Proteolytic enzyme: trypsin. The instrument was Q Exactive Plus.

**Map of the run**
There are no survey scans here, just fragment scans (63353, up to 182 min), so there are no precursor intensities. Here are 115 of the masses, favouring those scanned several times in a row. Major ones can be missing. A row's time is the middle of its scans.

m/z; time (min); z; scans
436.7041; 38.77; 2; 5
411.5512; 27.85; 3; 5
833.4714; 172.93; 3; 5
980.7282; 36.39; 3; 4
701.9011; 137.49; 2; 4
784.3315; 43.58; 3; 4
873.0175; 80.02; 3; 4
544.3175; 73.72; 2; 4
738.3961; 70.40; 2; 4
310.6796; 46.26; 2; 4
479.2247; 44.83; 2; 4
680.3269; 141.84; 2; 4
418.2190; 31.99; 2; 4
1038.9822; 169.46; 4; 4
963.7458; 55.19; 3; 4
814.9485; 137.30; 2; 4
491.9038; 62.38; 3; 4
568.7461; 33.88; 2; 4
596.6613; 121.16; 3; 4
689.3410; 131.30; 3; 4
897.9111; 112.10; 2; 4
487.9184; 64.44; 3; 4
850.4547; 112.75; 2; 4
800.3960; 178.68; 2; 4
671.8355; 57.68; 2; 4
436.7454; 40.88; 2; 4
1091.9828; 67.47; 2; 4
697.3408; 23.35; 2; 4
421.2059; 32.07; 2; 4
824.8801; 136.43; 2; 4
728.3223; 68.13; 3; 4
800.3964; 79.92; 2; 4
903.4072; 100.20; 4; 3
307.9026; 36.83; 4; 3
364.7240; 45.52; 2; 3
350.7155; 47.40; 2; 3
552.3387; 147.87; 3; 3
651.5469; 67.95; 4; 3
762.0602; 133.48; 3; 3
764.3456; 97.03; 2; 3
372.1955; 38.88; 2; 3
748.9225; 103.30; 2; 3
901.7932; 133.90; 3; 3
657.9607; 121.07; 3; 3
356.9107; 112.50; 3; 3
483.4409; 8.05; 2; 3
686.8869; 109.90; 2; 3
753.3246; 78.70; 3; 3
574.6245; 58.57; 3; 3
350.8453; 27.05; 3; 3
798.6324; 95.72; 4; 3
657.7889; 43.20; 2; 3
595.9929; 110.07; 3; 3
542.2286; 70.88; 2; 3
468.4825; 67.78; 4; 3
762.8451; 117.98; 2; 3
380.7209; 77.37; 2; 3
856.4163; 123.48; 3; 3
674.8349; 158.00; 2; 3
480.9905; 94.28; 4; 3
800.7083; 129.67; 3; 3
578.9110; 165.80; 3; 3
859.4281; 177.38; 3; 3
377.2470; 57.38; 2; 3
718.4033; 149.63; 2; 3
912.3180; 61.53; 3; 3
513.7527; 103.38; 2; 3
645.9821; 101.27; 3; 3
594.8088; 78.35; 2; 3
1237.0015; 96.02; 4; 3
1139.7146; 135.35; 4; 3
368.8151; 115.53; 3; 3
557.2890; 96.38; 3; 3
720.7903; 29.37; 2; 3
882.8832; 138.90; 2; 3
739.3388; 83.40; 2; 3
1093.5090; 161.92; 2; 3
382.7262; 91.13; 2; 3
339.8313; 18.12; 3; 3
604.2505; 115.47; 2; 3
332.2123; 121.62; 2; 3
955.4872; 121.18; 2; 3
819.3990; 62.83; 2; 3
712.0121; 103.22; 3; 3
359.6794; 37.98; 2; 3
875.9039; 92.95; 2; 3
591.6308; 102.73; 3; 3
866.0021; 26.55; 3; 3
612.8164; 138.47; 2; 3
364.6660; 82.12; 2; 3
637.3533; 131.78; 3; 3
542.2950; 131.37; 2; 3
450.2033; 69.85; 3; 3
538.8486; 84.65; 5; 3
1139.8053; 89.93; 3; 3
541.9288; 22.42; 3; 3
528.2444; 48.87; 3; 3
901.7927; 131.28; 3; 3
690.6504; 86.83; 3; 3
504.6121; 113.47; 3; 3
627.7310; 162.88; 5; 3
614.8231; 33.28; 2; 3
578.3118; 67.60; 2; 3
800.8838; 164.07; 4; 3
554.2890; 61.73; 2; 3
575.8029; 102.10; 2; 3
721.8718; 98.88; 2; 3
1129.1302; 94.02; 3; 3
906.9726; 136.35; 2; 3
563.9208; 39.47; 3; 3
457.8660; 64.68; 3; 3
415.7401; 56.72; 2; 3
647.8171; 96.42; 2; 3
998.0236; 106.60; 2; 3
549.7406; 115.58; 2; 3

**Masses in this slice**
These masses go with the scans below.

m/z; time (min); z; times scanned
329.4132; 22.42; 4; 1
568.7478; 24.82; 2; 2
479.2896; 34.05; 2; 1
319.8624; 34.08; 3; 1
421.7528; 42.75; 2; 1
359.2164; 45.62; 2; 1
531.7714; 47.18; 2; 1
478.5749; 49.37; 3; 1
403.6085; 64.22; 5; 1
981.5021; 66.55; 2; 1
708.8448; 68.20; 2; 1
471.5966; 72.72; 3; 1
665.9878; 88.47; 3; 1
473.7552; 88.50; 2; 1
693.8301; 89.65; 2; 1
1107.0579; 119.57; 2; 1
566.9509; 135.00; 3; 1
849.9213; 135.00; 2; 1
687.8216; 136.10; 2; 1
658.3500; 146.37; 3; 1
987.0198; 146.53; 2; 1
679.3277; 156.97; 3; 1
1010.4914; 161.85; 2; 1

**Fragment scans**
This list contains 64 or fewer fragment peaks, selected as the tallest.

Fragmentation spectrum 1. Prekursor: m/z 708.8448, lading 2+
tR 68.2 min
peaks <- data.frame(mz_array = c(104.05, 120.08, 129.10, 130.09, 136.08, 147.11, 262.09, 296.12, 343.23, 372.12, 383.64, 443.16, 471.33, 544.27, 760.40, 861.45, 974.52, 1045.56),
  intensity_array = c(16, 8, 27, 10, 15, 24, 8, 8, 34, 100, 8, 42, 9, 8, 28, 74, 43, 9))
Top candidate: (pyro)-QEMALTC(cam)EKPVK
Assignment confidence: secure, 99%
Other candidates: none
Interpreted peaks: y1 = 147.11; y3 = 343.23; y4 = 471.33; y6 = 760.40; y7 = 861.45; y8 = 974.52; y9 = 1045.56; b3 = 372.12; b4 = 443.16; y1-H2O = 129.10; y1-NH3 = 130.09; int. TC(cam) = 262.09; immonium M = 104.05

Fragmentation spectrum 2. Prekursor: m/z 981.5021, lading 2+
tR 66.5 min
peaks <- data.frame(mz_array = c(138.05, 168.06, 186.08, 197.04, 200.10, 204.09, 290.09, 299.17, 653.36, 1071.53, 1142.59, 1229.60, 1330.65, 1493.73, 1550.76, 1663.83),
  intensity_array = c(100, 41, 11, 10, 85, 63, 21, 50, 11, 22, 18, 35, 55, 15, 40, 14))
Top candidate: AQVLGYTSATTTDQHGLAK
Assignment confidence: secure, 99%
Other candidates: none
Interpreted peaks: y6 = 653.36; y10 = 1071.53; y11 = 1142.59; y12 = 1229.60; y13 = 1330.65; y14 = 1493.73; y15 = 1550.76; y16 = 1663.83; b2 = 200.10; b3 = 299.17

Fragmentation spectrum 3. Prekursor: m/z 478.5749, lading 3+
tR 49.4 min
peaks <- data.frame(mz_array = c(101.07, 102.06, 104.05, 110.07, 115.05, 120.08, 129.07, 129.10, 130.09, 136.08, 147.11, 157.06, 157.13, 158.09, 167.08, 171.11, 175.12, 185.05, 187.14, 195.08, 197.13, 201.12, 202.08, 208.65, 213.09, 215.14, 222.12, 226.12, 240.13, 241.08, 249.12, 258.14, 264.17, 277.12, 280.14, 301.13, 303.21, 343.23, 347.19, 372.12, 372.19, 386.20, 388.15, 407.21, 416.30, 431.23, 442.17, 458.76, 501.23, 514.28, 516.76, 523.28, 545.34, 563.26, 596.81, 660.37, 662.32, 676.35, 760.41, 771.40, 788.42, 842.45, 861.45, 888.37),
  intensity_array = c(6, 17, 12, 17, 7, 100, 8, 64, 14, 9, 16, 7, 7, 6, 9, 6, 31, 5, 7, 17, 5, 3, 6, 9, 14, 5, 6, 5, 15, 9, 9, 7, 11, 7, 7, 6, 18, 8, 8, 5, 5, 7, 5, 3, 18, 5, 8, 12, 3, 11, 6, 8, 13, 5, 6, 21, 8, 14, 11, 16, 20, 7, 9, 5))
Against scan 1, the neutral mass is about 17.03 Da heavier. Recurring here: that scan's y1, y3, y6 and y7.
Top candidate: QEMALTC(cam)EKPVK
Assignment confidence: probable, 90%
Other candidates: none
Interpreted peaks: y1 = 147.11; y3 = 343.23; y6 = 760.41; y7 = 861.45; y7(2+) = 431.23; y9(2+) = 523.28; y1-H2O = 129.10; y1-NH3 = 130.09; y6-NH3(2+) = 372.19; y9-H2O(2+) = 514.28; b2-NH3 = 241.08; b3-NH3 = 372.12; b4-H2O = 442.17; a1 = 101.07; immonium E = 102.06; immonium M = 104.05

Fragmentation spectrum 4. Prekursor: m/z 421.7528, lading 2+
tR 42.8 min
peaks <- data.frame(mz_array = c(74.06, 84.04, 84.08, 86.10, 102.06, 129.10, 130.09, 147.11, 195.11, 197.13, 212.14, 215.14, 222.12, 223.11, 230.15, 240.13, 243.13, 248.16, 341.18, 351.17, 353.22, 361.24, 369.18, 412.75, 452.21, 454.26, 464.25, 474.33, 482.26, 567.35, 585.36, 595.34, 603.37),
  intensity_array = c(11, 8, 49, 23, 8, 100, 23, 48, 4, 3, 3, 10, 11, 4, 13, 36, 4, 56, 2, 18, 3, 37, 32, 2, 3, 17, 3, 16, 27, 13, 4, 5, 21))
Top candidate: (pyro)-QKEILTK
Assignment confidence: secure, 99%
Other candidates: none
Interpreted peaks: y1 = 147.11; y2 = 248.16; y3 = 361.24; y4 = 474.33; y5 = 603.37; b2 = 240.13; b3 = 369.18; b4 = 482.26; b5 = 595.34; y1-H2O = 129.10; y1-NH3 = 130.09; y2-H2O = 230.15; y5-H2O = 585.36; b2-H2O = 222.12; b2-NH3 = 223.11; b3-H2O = 351.17; b4-H2O = 464.25; a1 = 84.04; a2 = 212.14; a3 = 341.18; a4 = 454.26; a5 = 567.35; precursor-H2O(2+) = 412.75; int. LT-H2O = 197.13; int. LT = 215.14; int. EI = 243.13; immonium T = 74.06; immonium K-NH3 = 84.08; immonium L/I = 86.10; immonium E = 102.06

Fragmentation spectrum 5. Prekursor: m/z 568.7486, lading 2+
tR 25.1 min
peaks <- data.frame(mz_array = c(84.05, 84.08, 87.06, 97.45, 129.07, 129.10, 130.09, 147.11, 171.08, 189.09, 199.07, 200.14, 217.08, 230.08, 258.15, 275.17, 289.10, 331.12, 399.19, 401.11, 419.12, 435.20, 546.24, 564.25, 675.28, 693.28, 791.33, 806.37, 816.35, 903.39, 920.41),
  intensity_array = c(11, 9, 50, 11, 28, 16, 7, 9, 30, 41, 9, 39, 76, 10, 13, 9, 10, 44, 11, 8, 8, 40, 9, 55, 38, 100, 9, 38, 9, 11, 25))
Top candidate: TDNIEEC(cam)QK
Assignment confidence: secure, 99%
Other candidates: none
Interpreted peaks: y1 = 147.11; y2 = 275.17; y3 = 435.20; y4 = 564.25; y5 = 693.28; y6 = 806.37; y7 = 920.41; b2 = 217.08; b3 = 331.12; y1-H2O = 129.10; y1-NH3 = 130.09; y2-NH3 = 258.15; y4-H2O = 546.24; y5-H2O = 675.28; y7-NH3 = 903.39; b2-H2O = 199.07; a2 = 189.09; int. DN = 230.08; int. C(cam)Q = 289.10; int. EEC(cam)-H2O = 401.11; int. EEC(cam) = 419.12; immonium E-H2O = 84.05; immonium K-NH3 = 84.08; immonium N = 87.06

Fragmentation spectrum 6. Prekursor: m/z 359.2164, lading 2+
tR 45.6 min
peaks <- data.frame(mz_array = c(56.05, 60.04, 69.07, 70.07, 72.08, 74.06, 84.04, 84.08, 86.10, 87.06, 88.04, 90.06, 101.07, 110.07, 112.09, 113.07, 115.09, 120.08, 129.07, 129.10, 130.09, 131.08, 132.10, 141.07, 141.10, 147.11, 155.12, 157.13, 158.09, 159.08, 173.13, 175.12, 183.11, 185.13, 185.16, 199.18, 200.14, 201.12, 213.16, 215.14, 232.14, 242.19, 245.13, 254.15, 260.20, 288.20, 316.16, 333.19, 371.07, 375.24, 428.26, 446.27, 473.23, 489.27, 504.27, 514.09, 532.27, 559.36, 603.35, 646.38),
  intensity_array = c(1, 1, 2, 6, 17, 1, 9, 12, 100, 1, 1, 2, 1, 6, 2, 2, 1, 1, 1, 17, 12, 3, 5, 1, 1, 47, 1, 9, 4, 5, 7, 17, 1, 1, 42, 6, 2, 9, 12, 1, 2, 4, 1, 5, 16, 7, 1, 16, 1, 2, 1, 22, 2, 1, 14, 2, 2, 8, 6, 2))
Top candidate: ASLLTGR
Assignment confidence: probable, 95%
Other candidates: none
Interpreted peaks: y1 = 175.12; y2 = 232.14; y3 = 333.19; y4 = 446.27; y5 = 559.36; y6 = 646.38; b2 = 159.08; y1-NH3 = 158.09; y3-NH3 = 316.16; y4-H2O = 428.26; b2-H2O = 141.07; b3-H2O = 254.15; a2 = 131.08; immonium S = 60.04; immonium T = 74.06; immonium L/I = 86.10; immonium R-NH3 = 112.09

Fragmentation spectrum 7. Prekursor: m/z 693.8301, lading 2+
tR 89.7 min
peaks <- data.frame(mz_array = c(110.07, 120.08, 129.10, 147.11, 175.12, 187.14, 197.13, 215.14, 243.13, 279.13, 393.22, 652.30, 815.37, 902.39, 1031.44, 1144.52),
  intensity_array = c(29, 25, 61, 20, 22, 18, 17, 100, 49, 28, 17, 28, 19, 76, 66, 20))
Top candidate: EIIESYGSDAFR
Assignment confidence: secure, 99%
Other candidates: none
Interpreted peaks: y1 = 175.12; y3 = 393.22; y6 = 652.30; y7 = 815.37; y8 = 902.39; y9 = 1031.44; y10 = 1144.52; b2 = 243.13; a2 = 215.14; immonium F = 120.08

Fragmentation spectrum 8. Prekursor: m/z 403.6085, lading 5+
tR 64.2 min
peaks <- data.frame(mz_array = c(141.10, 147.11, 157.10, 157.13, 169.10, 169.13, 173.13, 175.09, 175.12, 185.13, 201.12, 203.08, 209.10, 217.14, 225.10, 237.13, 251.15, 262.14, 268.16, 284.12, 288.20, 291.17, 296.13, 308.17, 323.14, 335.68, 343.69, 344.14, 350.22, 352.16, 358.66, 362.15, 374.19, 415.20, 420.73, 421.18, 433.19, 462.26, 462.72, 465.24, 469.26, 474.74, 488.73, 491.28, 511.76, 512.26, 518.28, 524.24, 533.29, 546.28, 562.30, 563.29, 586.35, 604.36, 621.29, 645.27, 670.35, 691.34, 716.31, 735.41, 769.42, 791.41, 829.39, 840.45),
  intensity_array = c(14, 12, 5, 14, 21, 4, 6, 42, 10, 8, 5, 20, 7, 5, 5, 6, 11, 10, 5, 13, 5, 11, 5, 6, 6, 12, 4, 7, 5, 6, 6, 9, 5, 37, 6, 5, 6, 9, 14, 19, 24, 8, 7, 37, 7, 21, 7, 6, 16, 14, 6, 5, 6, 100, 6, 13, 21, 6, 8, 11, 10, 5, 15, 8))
Top candidate: LASHHPADFTPAVHASLDK
Assignment confidence: secure, 99%
Other candidates: none
Interpreted peaks: y1 = 147.11; y2 = 262.14; y5 = 533.29; y6 = 670.35; y6(2+) = 335.68; y7 = 769.42; y8 = 840.45; y8(2+) = 420.73; y9(2+) = 469.26; b2 = 185.13; b5 = 546.28; b8 = 829.39; b8(2+) = 415.20; b9(2+) = 488.73; a2 = 157.13; a5 = 518.28; int. PAV = 268.16; int. PAD = 284.12; int. ASH = 296.13; int. AVH = 308.17; int. SHH-H2O = 344.14; int. SHH = 362.15; int. HPAD = 421.18; int. ASHH = 433.19; int. PAVHAS = 563.29

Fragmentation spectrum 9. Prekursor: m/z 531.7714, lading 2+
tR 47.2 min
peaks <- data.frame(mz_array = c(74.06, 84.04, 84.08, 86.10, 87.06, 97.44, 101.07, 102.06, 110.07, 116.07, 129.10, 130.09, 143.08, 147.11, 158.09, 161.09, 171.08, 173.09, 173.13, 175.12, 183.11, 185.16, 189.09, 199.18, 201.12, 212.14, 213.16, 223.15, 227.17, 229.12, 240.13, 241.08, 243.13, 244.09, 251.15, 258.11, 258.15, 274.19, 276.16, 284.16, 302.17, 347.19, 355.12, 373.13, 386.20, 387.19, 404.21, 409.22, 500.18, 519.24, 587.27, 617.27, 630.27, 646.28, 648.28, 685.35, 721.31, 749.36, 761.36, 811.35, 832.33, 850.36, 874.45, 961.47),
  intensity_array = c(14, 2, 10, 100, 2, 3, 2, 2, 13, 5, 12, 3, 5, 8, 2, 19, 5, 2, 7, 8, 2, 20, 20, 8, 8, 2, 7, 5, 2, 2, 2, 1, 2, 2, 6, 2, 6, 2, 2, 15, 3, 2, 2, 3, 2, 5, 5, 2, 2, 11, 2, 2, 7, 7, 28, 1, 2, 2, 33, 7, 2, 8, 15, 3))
Top candidate: TSLLEDQEK
Assignment confidence: secure, 99%
Other candidates: none
Interpreted peaks: y1 = 147.11; y2 = 276.16; y3 = 404.21; y4 = 519.24; y5 = 648.28; y6 = 761.36; y7 = 874.45; y8 = 961.47; b2 = 189.09; b3 = 302.17; y1-H2O = 129.10; y1-NH3 = 130.09; y2-H2O = 258.15; y3-H2O = 386.20; y3-NH3 = 387.19; y5-H2O = 630.27; b2-H2O = 171.08; b3-H2O = 284.16; a1 = 74.06; a2 = 161.09; int. SL-CO = 173.13; int. SL-H2O = 183.11; int. LL-CO = 199.18; int. SL = 201.12; int. LL = 227.17; int. LE = 243.13; int. DQ = 244.09; int. QE = 258.11; int. EDQ-H2O = 355.12; int. EDQ = 373.13; immonium E-H2O = 84.04; immonium K-NH3 = 84.08; immonium L/I = 86.10; immonium Q = 101.07; immonium E = 102.06

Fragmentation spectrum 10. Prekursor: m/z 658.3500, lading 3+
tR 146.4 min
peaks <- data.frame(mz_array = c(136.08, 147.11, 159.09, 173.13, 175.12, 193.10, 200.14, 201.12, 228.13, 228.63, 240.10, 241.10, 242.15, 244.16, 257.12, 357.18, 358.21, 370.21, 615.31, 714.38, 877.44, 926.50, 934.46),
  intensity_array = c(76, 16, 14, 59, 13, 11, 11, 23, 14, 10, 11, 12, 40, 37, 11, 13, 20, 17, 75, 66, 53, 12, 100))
Top candidate: SILQQLENIGYVEQNPK
Assignment confidence: secure, 99%
Other candidates: none
Interpreted peaks: y1 = 147.11; y2 = 244.16; y3 = 358.21; y5 = 615.31; y6 = 714.38; y7 = 877.44; y8 = 934.46; b2 = 201.12; b8 = 926.50; a2 = 173.13; int. NI-CO = 200.14; int. NI = 228.13; int. LQ = 242.15; int. QQ = 257.12; int. LEN = 357.18; int. LQQ = 370.21; immonium Y = 136.08

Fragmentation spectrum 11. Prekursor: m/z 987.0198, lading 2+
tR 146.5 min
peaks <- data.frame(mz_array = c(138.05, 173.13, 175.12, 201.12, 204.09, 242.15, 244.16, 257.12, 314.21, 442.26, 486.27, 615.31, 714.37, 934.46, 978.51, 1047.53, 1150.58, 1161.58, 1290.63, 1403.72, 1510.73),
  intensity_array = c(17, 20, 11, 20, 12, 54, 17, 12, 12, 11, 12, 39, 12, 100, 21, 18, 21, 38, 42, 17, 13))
The same neutral mass as scan 10, at another charge and at about the same time. Recurring here: scan 10's b2, y2, y5, y6 and y8.
Top candidate: SILQQLENIGYVEQNPK
Assignment confidence: secure, 99%
Other candidates: none
Interpreted peaks: y2 = 244.16; y4 = 486.27; y5 = 615.31; y6 = 714.37; y8 = 934.46; y9 = 1047.53; y10 = 1161.58; y11 = 1290.63; y12 = 1403.72; b2 = 201.12; b3 = 314.21; b4 = 442.26; a2 = 173.13; precursor-NH3(2+) = 978.51; int. LQ = 242.15; int. QQ = 257.12

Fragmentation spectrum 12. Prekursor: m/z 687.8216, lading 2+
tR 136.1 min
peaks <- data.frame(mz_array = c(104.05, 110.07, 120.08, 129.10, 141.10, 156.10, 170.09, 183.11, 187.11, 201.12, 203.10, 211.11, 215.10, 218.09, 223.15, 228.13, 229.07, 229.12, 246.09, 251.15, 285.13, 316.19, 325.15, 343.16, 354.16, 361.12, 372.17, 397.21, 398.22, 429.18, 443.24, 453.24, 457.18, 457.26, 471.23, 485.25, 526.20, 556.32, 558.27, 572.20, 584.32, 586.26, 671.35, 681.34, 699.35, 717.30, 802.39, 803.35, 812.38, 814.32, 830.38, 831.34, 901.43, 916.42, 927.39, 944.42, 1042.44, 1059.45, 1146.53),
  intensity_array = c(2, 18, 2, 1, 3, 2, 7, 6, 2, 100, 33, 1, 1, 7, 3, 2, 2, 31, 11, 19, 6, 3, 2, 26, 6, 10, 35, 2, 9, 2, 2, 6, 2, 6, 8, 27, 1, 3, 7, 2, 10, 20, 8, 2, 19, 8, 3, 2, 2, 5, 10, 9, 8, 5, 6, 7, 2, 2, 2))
Top candidate: DLNMDVSFHLPS
Assignment confidence: secure, 99%
Other candidates: none
Interpreted peaks: y2 = 203.10; y3 = 316.19; y4 = 453.24; y8 = 901.43; y10 = 1146.53; b2 = 229.12; b3 = 343.16; b9 = 1059.45; b2-H2O = 211.11; b3-H2O = 325.15; b4-NH3 = 457.18; b5-NH3 = 572.20; a2 = 201.12; int. VS = 187.11; int. DV = 215.10; int. NM-CO = 218.09; int. HL-CO = 223.15; int. LN = 228.13; int. NM = 246.09; int. HL = 251.15; int. FH = 285.13; int. SFH-H2O = 354.16; int. NMD = 361.12; int. SFH = 372.17; int. FHL = 398.22; int. VSFH = 471.23; int. SFHL = 485.25; immonium M = 104.05; immonium H = 110.07; immonium F = 120.08

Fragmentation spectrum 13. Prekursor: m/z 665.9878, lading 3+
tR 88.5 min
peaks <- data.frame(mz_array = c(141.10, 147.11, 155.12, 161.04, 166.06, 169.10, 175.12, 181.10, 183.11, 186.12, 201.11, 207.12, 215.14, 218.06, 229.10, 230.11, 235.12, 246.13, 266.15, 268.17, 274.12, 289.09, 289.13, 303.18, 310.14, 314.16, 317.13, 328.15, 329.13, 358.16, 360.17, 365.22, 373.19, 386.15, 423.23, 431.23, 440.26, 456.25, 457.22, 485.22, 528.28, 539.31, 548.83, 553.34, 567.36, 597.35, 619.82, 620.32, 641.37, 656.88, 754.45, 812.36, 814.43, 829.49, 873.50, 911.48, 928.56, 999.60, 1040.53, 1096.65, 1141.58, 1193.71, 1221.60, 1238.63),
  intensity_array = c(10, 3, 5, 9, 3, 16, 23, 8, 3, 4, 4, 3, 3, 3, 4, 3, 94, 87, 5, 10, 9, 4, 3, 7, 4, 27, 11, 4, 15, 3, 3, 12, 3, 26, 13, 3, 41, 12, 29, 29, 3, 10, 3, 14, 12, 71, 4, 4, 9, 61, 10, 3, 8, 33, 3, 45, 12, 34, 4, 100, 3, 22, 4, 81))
Top candidate: C(cam)IPAC(cam)GVPTEPFQVHQR
Assignment confidence: secure, 99%
Other candidates: none
Interpreted peaks: y1 = 175.12; y2 = 303.18; y4 = 539.31; y6 = 814.43; y7 = 911.48; y7(2+) = 456.25; y8 = 1040.53; y9 = 1141.58; y10 = 1238.63; y10(2+) = 619.82; b2 = 274.12; y10-NH3 = 1221.60; a2 = 246.13; int. AC(cam)G = 289.09; int. PTE-H2O = 310.14; int. C(cam)GV = 317.13; int. PTE = 328.15; int. PAC(cam) = 329.13; int. PFQ = 373.19; int. PAC(cam)G = 386.15; int. PAC(cam)GV = 485.22; y10(2+) M+1 = 620.32
Likely also present: HPPAVYLLPPAR (2+, m/z 665.88): b2 = 235.12; y4 = 440.26; y5 = 553.34; y7 = 829.49; y8 = 928.56; y9 = 999.60; y10 = 1096.65; y11 = 1193.71

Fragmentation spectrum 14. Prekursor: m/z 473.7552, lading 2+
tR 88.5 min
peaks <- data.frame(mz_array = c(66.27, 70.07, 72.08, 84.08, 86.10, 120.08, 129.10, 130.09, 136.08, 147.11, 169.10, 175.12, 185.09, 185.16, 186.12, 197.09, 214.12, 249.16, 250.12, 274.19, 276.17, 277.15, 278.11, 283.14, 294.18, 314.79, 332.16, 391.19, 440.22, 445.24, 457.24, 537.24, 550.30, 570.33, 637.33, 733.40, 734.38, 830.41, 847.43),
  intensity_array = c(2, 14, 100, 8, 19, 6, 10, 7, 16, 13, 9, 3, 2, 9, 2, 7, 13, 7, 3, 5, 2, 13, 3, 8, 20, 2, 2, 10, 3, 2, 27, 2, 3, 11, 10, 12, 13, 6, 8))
Top candidate: VNYIYFK
Assignment confidence: secure, 99%
Other candidates: none
Interpreted peaks: y1 = 147.11; y2 = 294.18; y3 = 457.24; y4 = 570.33; y5 = 733.40; y6 = 847.43; b2 = 214.12; y1-H2O = 129.10; y1-NH3 = 130.09; y2-H2O = 276.17; y2-NH3 = 277.15; y3-NH3 = 440.22; y6-NH3 = 830.41; b2-NH3 = 197.09; a2 = 186.12; int. NY-CO = 250.12; int. NY = 278.11; int. NYI = 391.19; immonium V = 72.08; immonium K-NH3 = 84.08; immonium L/I = 86.10; immonium F = 120.08; immonium Y = 136.08

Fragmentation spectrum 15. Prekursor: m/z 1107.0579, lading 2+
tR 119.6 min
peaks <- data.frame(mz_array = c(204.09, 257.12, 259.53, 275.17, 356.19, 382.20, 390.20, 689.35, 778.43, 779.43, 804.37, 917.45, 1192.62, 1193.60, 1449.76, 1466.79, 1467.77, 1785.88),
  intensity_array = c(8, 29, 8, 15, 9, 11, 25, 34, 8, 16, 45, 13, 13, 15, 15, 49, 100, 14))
Top candidate: no confident match

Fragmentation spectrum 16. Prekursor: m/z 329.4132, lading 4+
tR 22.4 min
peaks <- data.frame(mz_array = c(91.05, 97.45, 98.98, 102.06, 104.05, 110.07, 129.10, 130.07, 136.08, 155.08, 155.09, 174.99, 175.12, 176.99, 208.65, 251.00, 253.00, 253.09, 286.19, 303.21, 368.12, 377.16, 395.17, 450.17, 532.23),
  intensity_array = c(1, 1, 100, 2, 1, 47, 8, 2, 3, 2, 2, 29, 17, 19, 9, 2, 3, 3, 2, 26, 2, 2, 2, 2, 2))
Top candidate: HQEHHDDIKR
Assignment confidence: secure, 99%
Other candidates: none
Interpreted peaks: y1 = 175.12; y2 = 303.21; y3(2+) = 208.65; b3 = 395.17; b4 = 532.23; b7(2+) = 450.17; y2-NH3 = 286.19; b3-H2O = 377.16; int. HDD = 368.12; immonium E = 102.06; immonium H = 110.07

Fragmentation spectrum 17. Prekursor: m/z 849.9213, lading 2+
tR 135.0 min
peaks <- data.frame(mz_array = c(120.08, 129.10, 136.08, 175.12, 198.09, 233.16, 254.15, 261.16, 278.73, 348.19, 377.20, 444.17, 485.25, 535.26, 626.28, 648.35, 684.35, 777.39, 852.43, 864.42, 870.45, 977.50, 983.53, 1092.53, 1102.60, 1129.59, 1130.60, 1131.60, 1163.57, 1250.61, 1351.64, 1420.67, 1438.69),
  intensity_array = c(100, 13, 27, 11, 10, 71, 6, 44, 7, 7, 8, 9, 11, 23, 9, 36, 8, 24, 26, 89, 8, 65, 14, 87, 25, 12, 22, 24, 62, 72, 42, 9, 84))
Top candidate: LFSTSADLSELSAMAR
Assignment confidence: secure, 99%
Other candidates: none
Interpreted peaks: y1 = 175.12; y3 = 377.20; y5 = 535.26; y6 = 648.35; y7 = 777.39; y8 = 864.42; y9 = 977.50; y10 = 1092.53; y11 = 1163.57; y12 = 1250.61; y13 = 1351.64; y14 = 1438.69; b2 = 261.16; b3 = 348.19; y14-H2O = 1420.67; a2 = 233.16; immonium F = 120.08

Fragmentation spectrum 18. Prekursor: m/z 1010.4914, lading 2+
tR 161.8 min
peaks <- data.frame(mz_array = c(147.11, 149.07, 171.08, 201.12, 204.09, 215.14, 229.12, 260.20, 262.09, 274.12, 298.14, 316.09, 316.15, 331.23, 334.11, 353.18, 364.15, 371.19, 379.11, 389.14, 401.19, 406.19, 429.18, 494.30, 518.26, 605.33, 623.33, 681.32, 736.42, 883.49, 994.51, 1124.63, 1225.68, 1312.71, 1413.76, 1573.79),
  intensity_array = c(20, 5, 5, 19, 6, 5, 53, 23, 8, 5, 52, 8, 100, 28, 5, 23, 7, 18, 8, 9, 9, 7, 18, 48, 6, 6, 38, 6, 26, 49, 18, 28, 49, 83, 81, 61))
Top candidate: LDSMC(cam)TSTLQFLEYALK
Assignment confidence: secure, 99%
Other candidates: none
Interpreted peaks: y1 = 147.11; y2 = 260.20; y3 = 331.23; y4 = 494.30; y5 = 623.33; y6 = 736.42; y7 = 883.49; y9 = 1124.63; y10 = 1225.68; y11 = 1312.71; y12 = 1413.76; y13 = 1573.79; b2 = 229.12; b3 = 316.15; y5-H2O = 605.33; y8-NH3 = 994.51; b3-H2O = 298.14; b4-H2O = 429.18; a2 = 201.12; int. TL = 215.14; int. C(cam)T = 262.09; int. DSM-H2O = 316.09; int. DSM = 334.11; int. EYA = 364.15; int. SMC(cam) = 379.11; int. LEY = 406.19; int. QFLE = 518.26

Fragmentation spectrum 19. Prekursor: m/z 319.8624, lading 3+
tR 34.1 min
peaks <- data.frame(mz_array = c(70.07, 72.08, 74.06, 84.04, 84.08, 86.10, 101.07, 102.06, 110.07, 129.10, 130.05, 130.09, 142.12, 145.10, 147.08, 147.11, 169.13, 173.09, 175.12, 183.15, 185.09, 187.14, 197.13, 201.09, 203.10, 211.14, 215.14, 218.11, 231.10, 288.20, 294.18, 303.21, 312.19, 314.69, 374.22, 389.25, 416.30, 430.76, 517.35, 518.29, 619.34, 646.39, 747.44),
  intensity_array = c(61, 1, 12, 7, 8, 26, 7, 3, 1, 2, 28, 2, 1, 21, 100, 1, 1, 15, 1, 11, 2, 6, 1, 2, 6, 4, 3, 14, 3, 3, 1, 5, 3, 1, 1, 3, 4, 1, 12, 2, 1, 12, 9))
Top candidate: PLTETIRK
Assignment confidence: secure, 99%
Other candidates: none
Interpreted peaks: y1 = 147.11; y1(2+) = 74.06; y2 = 303.21; y3 = 416.30; y4 = 517.35; y5 = 646.39; y6 = 747.44; y6(2+) = 374.22; y7(2+) = 430.76; b2 = 211.14; b3 = 312.19; y1-H2O = 129.10; y1-NH3 = 130.09; y5-H2O(2+) = 314.69; b3-H2O = 294.18; a2 = 183.15; int. LT-CO = 187.14; int. LT-H2O = 197.13; int. TE-CO = 203.10; int. LT = 215.14; int. TE = 231.10; immonium P = 70.07; immonium E-H2O = 84.04; immonium K-NH3 = 84.08; immonium L/I = 86.10; immonium E = 102.06

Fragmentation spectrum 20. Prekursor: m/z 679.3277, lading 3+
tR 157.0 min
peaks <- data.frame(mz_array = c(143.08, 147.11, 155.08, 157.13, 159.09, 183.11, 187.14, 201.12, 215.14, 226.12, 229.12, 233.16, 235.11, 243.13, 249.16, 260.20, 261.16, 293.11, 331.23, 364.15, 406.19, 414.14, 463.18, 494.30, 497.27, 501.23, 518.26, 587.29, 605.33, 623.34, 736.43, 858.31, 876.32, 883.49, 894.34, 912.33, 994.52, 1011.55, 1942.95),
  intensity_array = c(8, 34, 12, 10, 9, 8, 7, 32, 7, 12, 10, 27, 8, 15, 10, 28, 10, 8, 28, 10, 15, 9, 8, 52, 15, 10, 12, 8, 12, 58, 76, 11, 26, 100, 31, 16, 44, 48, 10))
Compared with scan 18, this peptide measures about 15.99 Da heavier. Recurring here: scan 18's b2, y1, y2, y3, y4, y5, y6 and y7.
Top candidate: LDSM(ox)C(cam)TSTLQFLEYALK
Assignment confidence: secure, 99%
Other candidates: none
Interpreted peaks: y1 = 147.11; y2 = 260.20; y3 = 331.23; y4 = 494.30; y5 = 623.34; y6 = 736.43; y7 = 883.49; y8 = 1011.55; b2 = 229.12; b4 = 463.18; b8 = 912.33; y5-H2O = 605.33; y8-NH3 = 994.52; y8-H2O(2+) = 497.27; b8-H2O = 894.34; a2 = 201.12; int. TL-CO = 187.14; int. TL = 215.14; int. FL-CO = 233.16; int. YA = 235.11; int. LE = 243.13; int. FL = 261.16; int. EY = 293.11; int. EYA = 364.15; int. LEY = 406.19; int. QFLE = 518.26

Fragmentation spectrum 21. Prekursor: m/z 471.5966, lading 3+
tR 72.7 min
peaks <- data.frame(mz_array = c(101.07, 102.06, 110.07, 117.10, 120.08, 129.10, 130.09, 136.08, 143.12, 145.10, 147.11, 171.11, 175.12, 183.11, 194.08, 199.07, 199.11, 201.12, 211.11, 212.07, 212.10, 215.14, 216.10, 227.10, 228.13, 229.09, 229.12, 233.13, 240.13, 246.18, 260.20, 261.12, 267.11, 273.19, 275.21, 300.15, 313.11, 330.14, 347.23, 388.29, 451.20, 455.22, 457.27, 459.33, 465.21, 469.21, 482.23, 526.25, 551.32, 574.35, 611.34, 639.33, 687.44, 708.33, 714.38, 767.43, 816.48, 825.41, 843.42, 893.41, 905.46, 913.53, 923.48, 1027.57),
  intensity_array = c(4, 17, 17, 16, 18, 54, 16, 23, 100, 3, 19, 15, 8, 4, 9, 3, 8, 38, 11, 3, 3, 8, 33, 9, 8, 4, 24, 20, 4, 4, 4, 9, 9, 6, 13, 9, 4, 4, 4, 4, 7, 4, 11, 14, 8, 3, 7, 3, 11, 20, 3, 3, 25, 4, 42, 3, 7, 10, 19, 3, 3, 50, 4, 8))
Top candidate: GLTNNPELDALKK
Assignment confidence: secure, 99%
Other candidates: none
Interpreted peaks: y1 = 147.11; y2 = 275.21; y3 = 388.29; y4 = 459.33; y5 = 574.35; y6 = 687.44; y7 = 816.48; y8 = 913.53; y8(2+) = 457.27; y9 = 1027.57; b2 = 171.11; y1-H2O = 129.10; y1-NH3 = 130.09; b5-H2O = 482.23; b7-H2O = 708.33; a2 = 143.12; int. LDA = 300.15; int. TNN = 330.14; int. PELDA = 526.25; int. PELDAL = 639.33; immonium E = 102.06
Likely also present: VEYGFTVK (2+, m/z 471.75): b2 = 229.12; y2 = 246.18; y3 = 347.23; y5 = 551.32; y6 = 714.38; y7 = 843.42

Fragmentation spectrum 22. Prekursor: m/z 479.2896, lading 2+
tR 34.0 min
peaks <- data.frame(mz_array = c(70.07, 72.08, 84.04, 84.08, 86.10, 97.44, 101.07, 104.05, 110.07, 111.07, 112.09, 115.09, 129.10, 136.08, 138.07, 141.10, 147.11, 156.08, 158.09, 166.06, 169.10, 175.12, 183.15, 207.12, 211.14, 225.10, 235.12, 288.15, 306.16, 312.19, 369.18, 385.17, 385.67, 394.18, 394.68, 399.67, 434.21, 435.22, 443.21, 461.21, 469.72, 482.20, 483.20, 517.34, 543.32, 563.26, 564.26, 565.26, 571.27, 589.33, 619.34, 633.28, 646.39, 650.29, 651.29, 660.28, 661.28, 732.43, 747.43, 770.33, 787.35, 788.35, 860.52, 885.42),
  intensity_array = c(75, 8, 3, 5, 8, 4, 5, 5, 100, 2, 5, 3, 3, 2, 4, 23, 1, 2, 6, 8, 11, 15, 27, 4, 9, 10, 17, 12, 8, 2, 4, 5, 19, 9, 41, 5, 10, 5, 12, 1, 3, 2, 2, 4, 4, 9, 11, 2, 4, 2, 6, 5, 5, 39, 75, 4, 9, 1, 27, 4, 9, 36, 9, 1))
The same neutral mass as scan 19, at another charge and at about the same time. Recurring here: that scan's b2, b3, y1, y4, y5 and y6.
Top candidate: PLTETIRK
Assignment confidence: favoured, 65%
Other candidates: none
Interpreted peaks: y1 = 147.11; y4 = 517.34; y5 = 646.39; y6 = 747.43; y7 = 860.52; b2 = 211.14; b3 = 312.19; y1-H2O = 129.10; a2 = 183.15; immonium P = 70.07; immonium E-H2O = 84.04; immonium K-NH3 = 84.08; immonium L/I = 86.10; immonium R-NH3 = 112.09

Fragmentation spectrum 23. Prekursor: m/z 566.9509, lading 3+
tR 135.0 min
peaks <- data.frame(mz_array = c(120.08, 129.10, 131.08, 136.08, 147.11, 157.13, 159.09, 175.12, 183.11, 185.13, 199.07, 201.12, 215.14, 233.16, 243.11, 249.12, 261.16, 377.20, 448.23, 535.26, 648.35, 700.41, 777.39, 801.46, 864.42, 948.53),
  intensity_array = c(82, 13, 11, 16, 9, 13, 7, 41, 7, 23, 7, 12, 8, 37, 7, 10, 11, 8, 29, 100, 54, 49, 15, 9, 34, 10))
Same neutral mass as scan 17, at another charge and at about the same time. Shared peaks include that scan's b2, y1, y3, y5, y6, y7 and y8.
Top candidate: LFSTSADLSELSAMAR
Assignment confidence: secure, 99%
Other candidates: none
Interpreted peaks: y1 = 175.12; y3 = 377.20; y4 = 448.23; y5 = 535.26; y6 = 648.35; y7 = 777.39; y8 = 864.42; b2 = 261.16; a2 = 233.16; int. LS-H2O = 183.11; int. LS = 201.12; immonium F = 120.08

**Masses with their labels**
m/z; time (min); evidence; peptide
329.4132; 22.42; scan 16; HQEHHDDIKR
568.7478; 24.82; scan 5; TDNIEEC(cam)QK
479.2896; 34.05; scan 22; PLTETIRK (uncertain)
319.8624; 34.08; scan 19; PLTETIRK
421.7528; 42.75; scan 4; (pyro)-QKEILTK
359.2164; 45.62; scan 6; ASLLTGR
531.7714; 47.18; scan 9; TSLLEDQEK
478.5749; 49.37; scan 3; QEMALTC(cam)EKPVK
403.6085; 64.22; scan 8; LASHHPADFTPAVHASLDK
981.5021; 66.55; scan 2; AQVLGYTSATTTDQHGLAK
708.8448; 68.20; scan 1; (pyro)-QEMALTC(cam)EKPVK
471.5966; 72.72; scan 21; GLTNNPELDALKK
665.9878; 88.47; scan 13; C(cam)IPAC(cam)GVPTEPFQVHQR
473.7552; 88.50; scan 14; VNYIYFK
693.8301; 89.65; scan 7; EIIESYGSDAFR
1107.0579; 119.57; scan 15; unknown
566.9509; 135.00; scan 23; LFSTSADLSELSAMAR
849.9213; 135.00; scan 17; LFSTSADLSELSAMAR
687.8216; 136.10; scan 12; DLNMDVSFHLPS
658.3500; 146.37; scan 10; SILQQLENIGYVEQNPK
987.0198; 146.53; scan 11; SILQQLENIGYVEQNPK
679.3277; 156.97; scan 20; LDSM(ox)C(cam)TSTLQFLEYALK
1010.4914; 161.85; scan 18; LDSMC(cam)TSTLQFLEYALK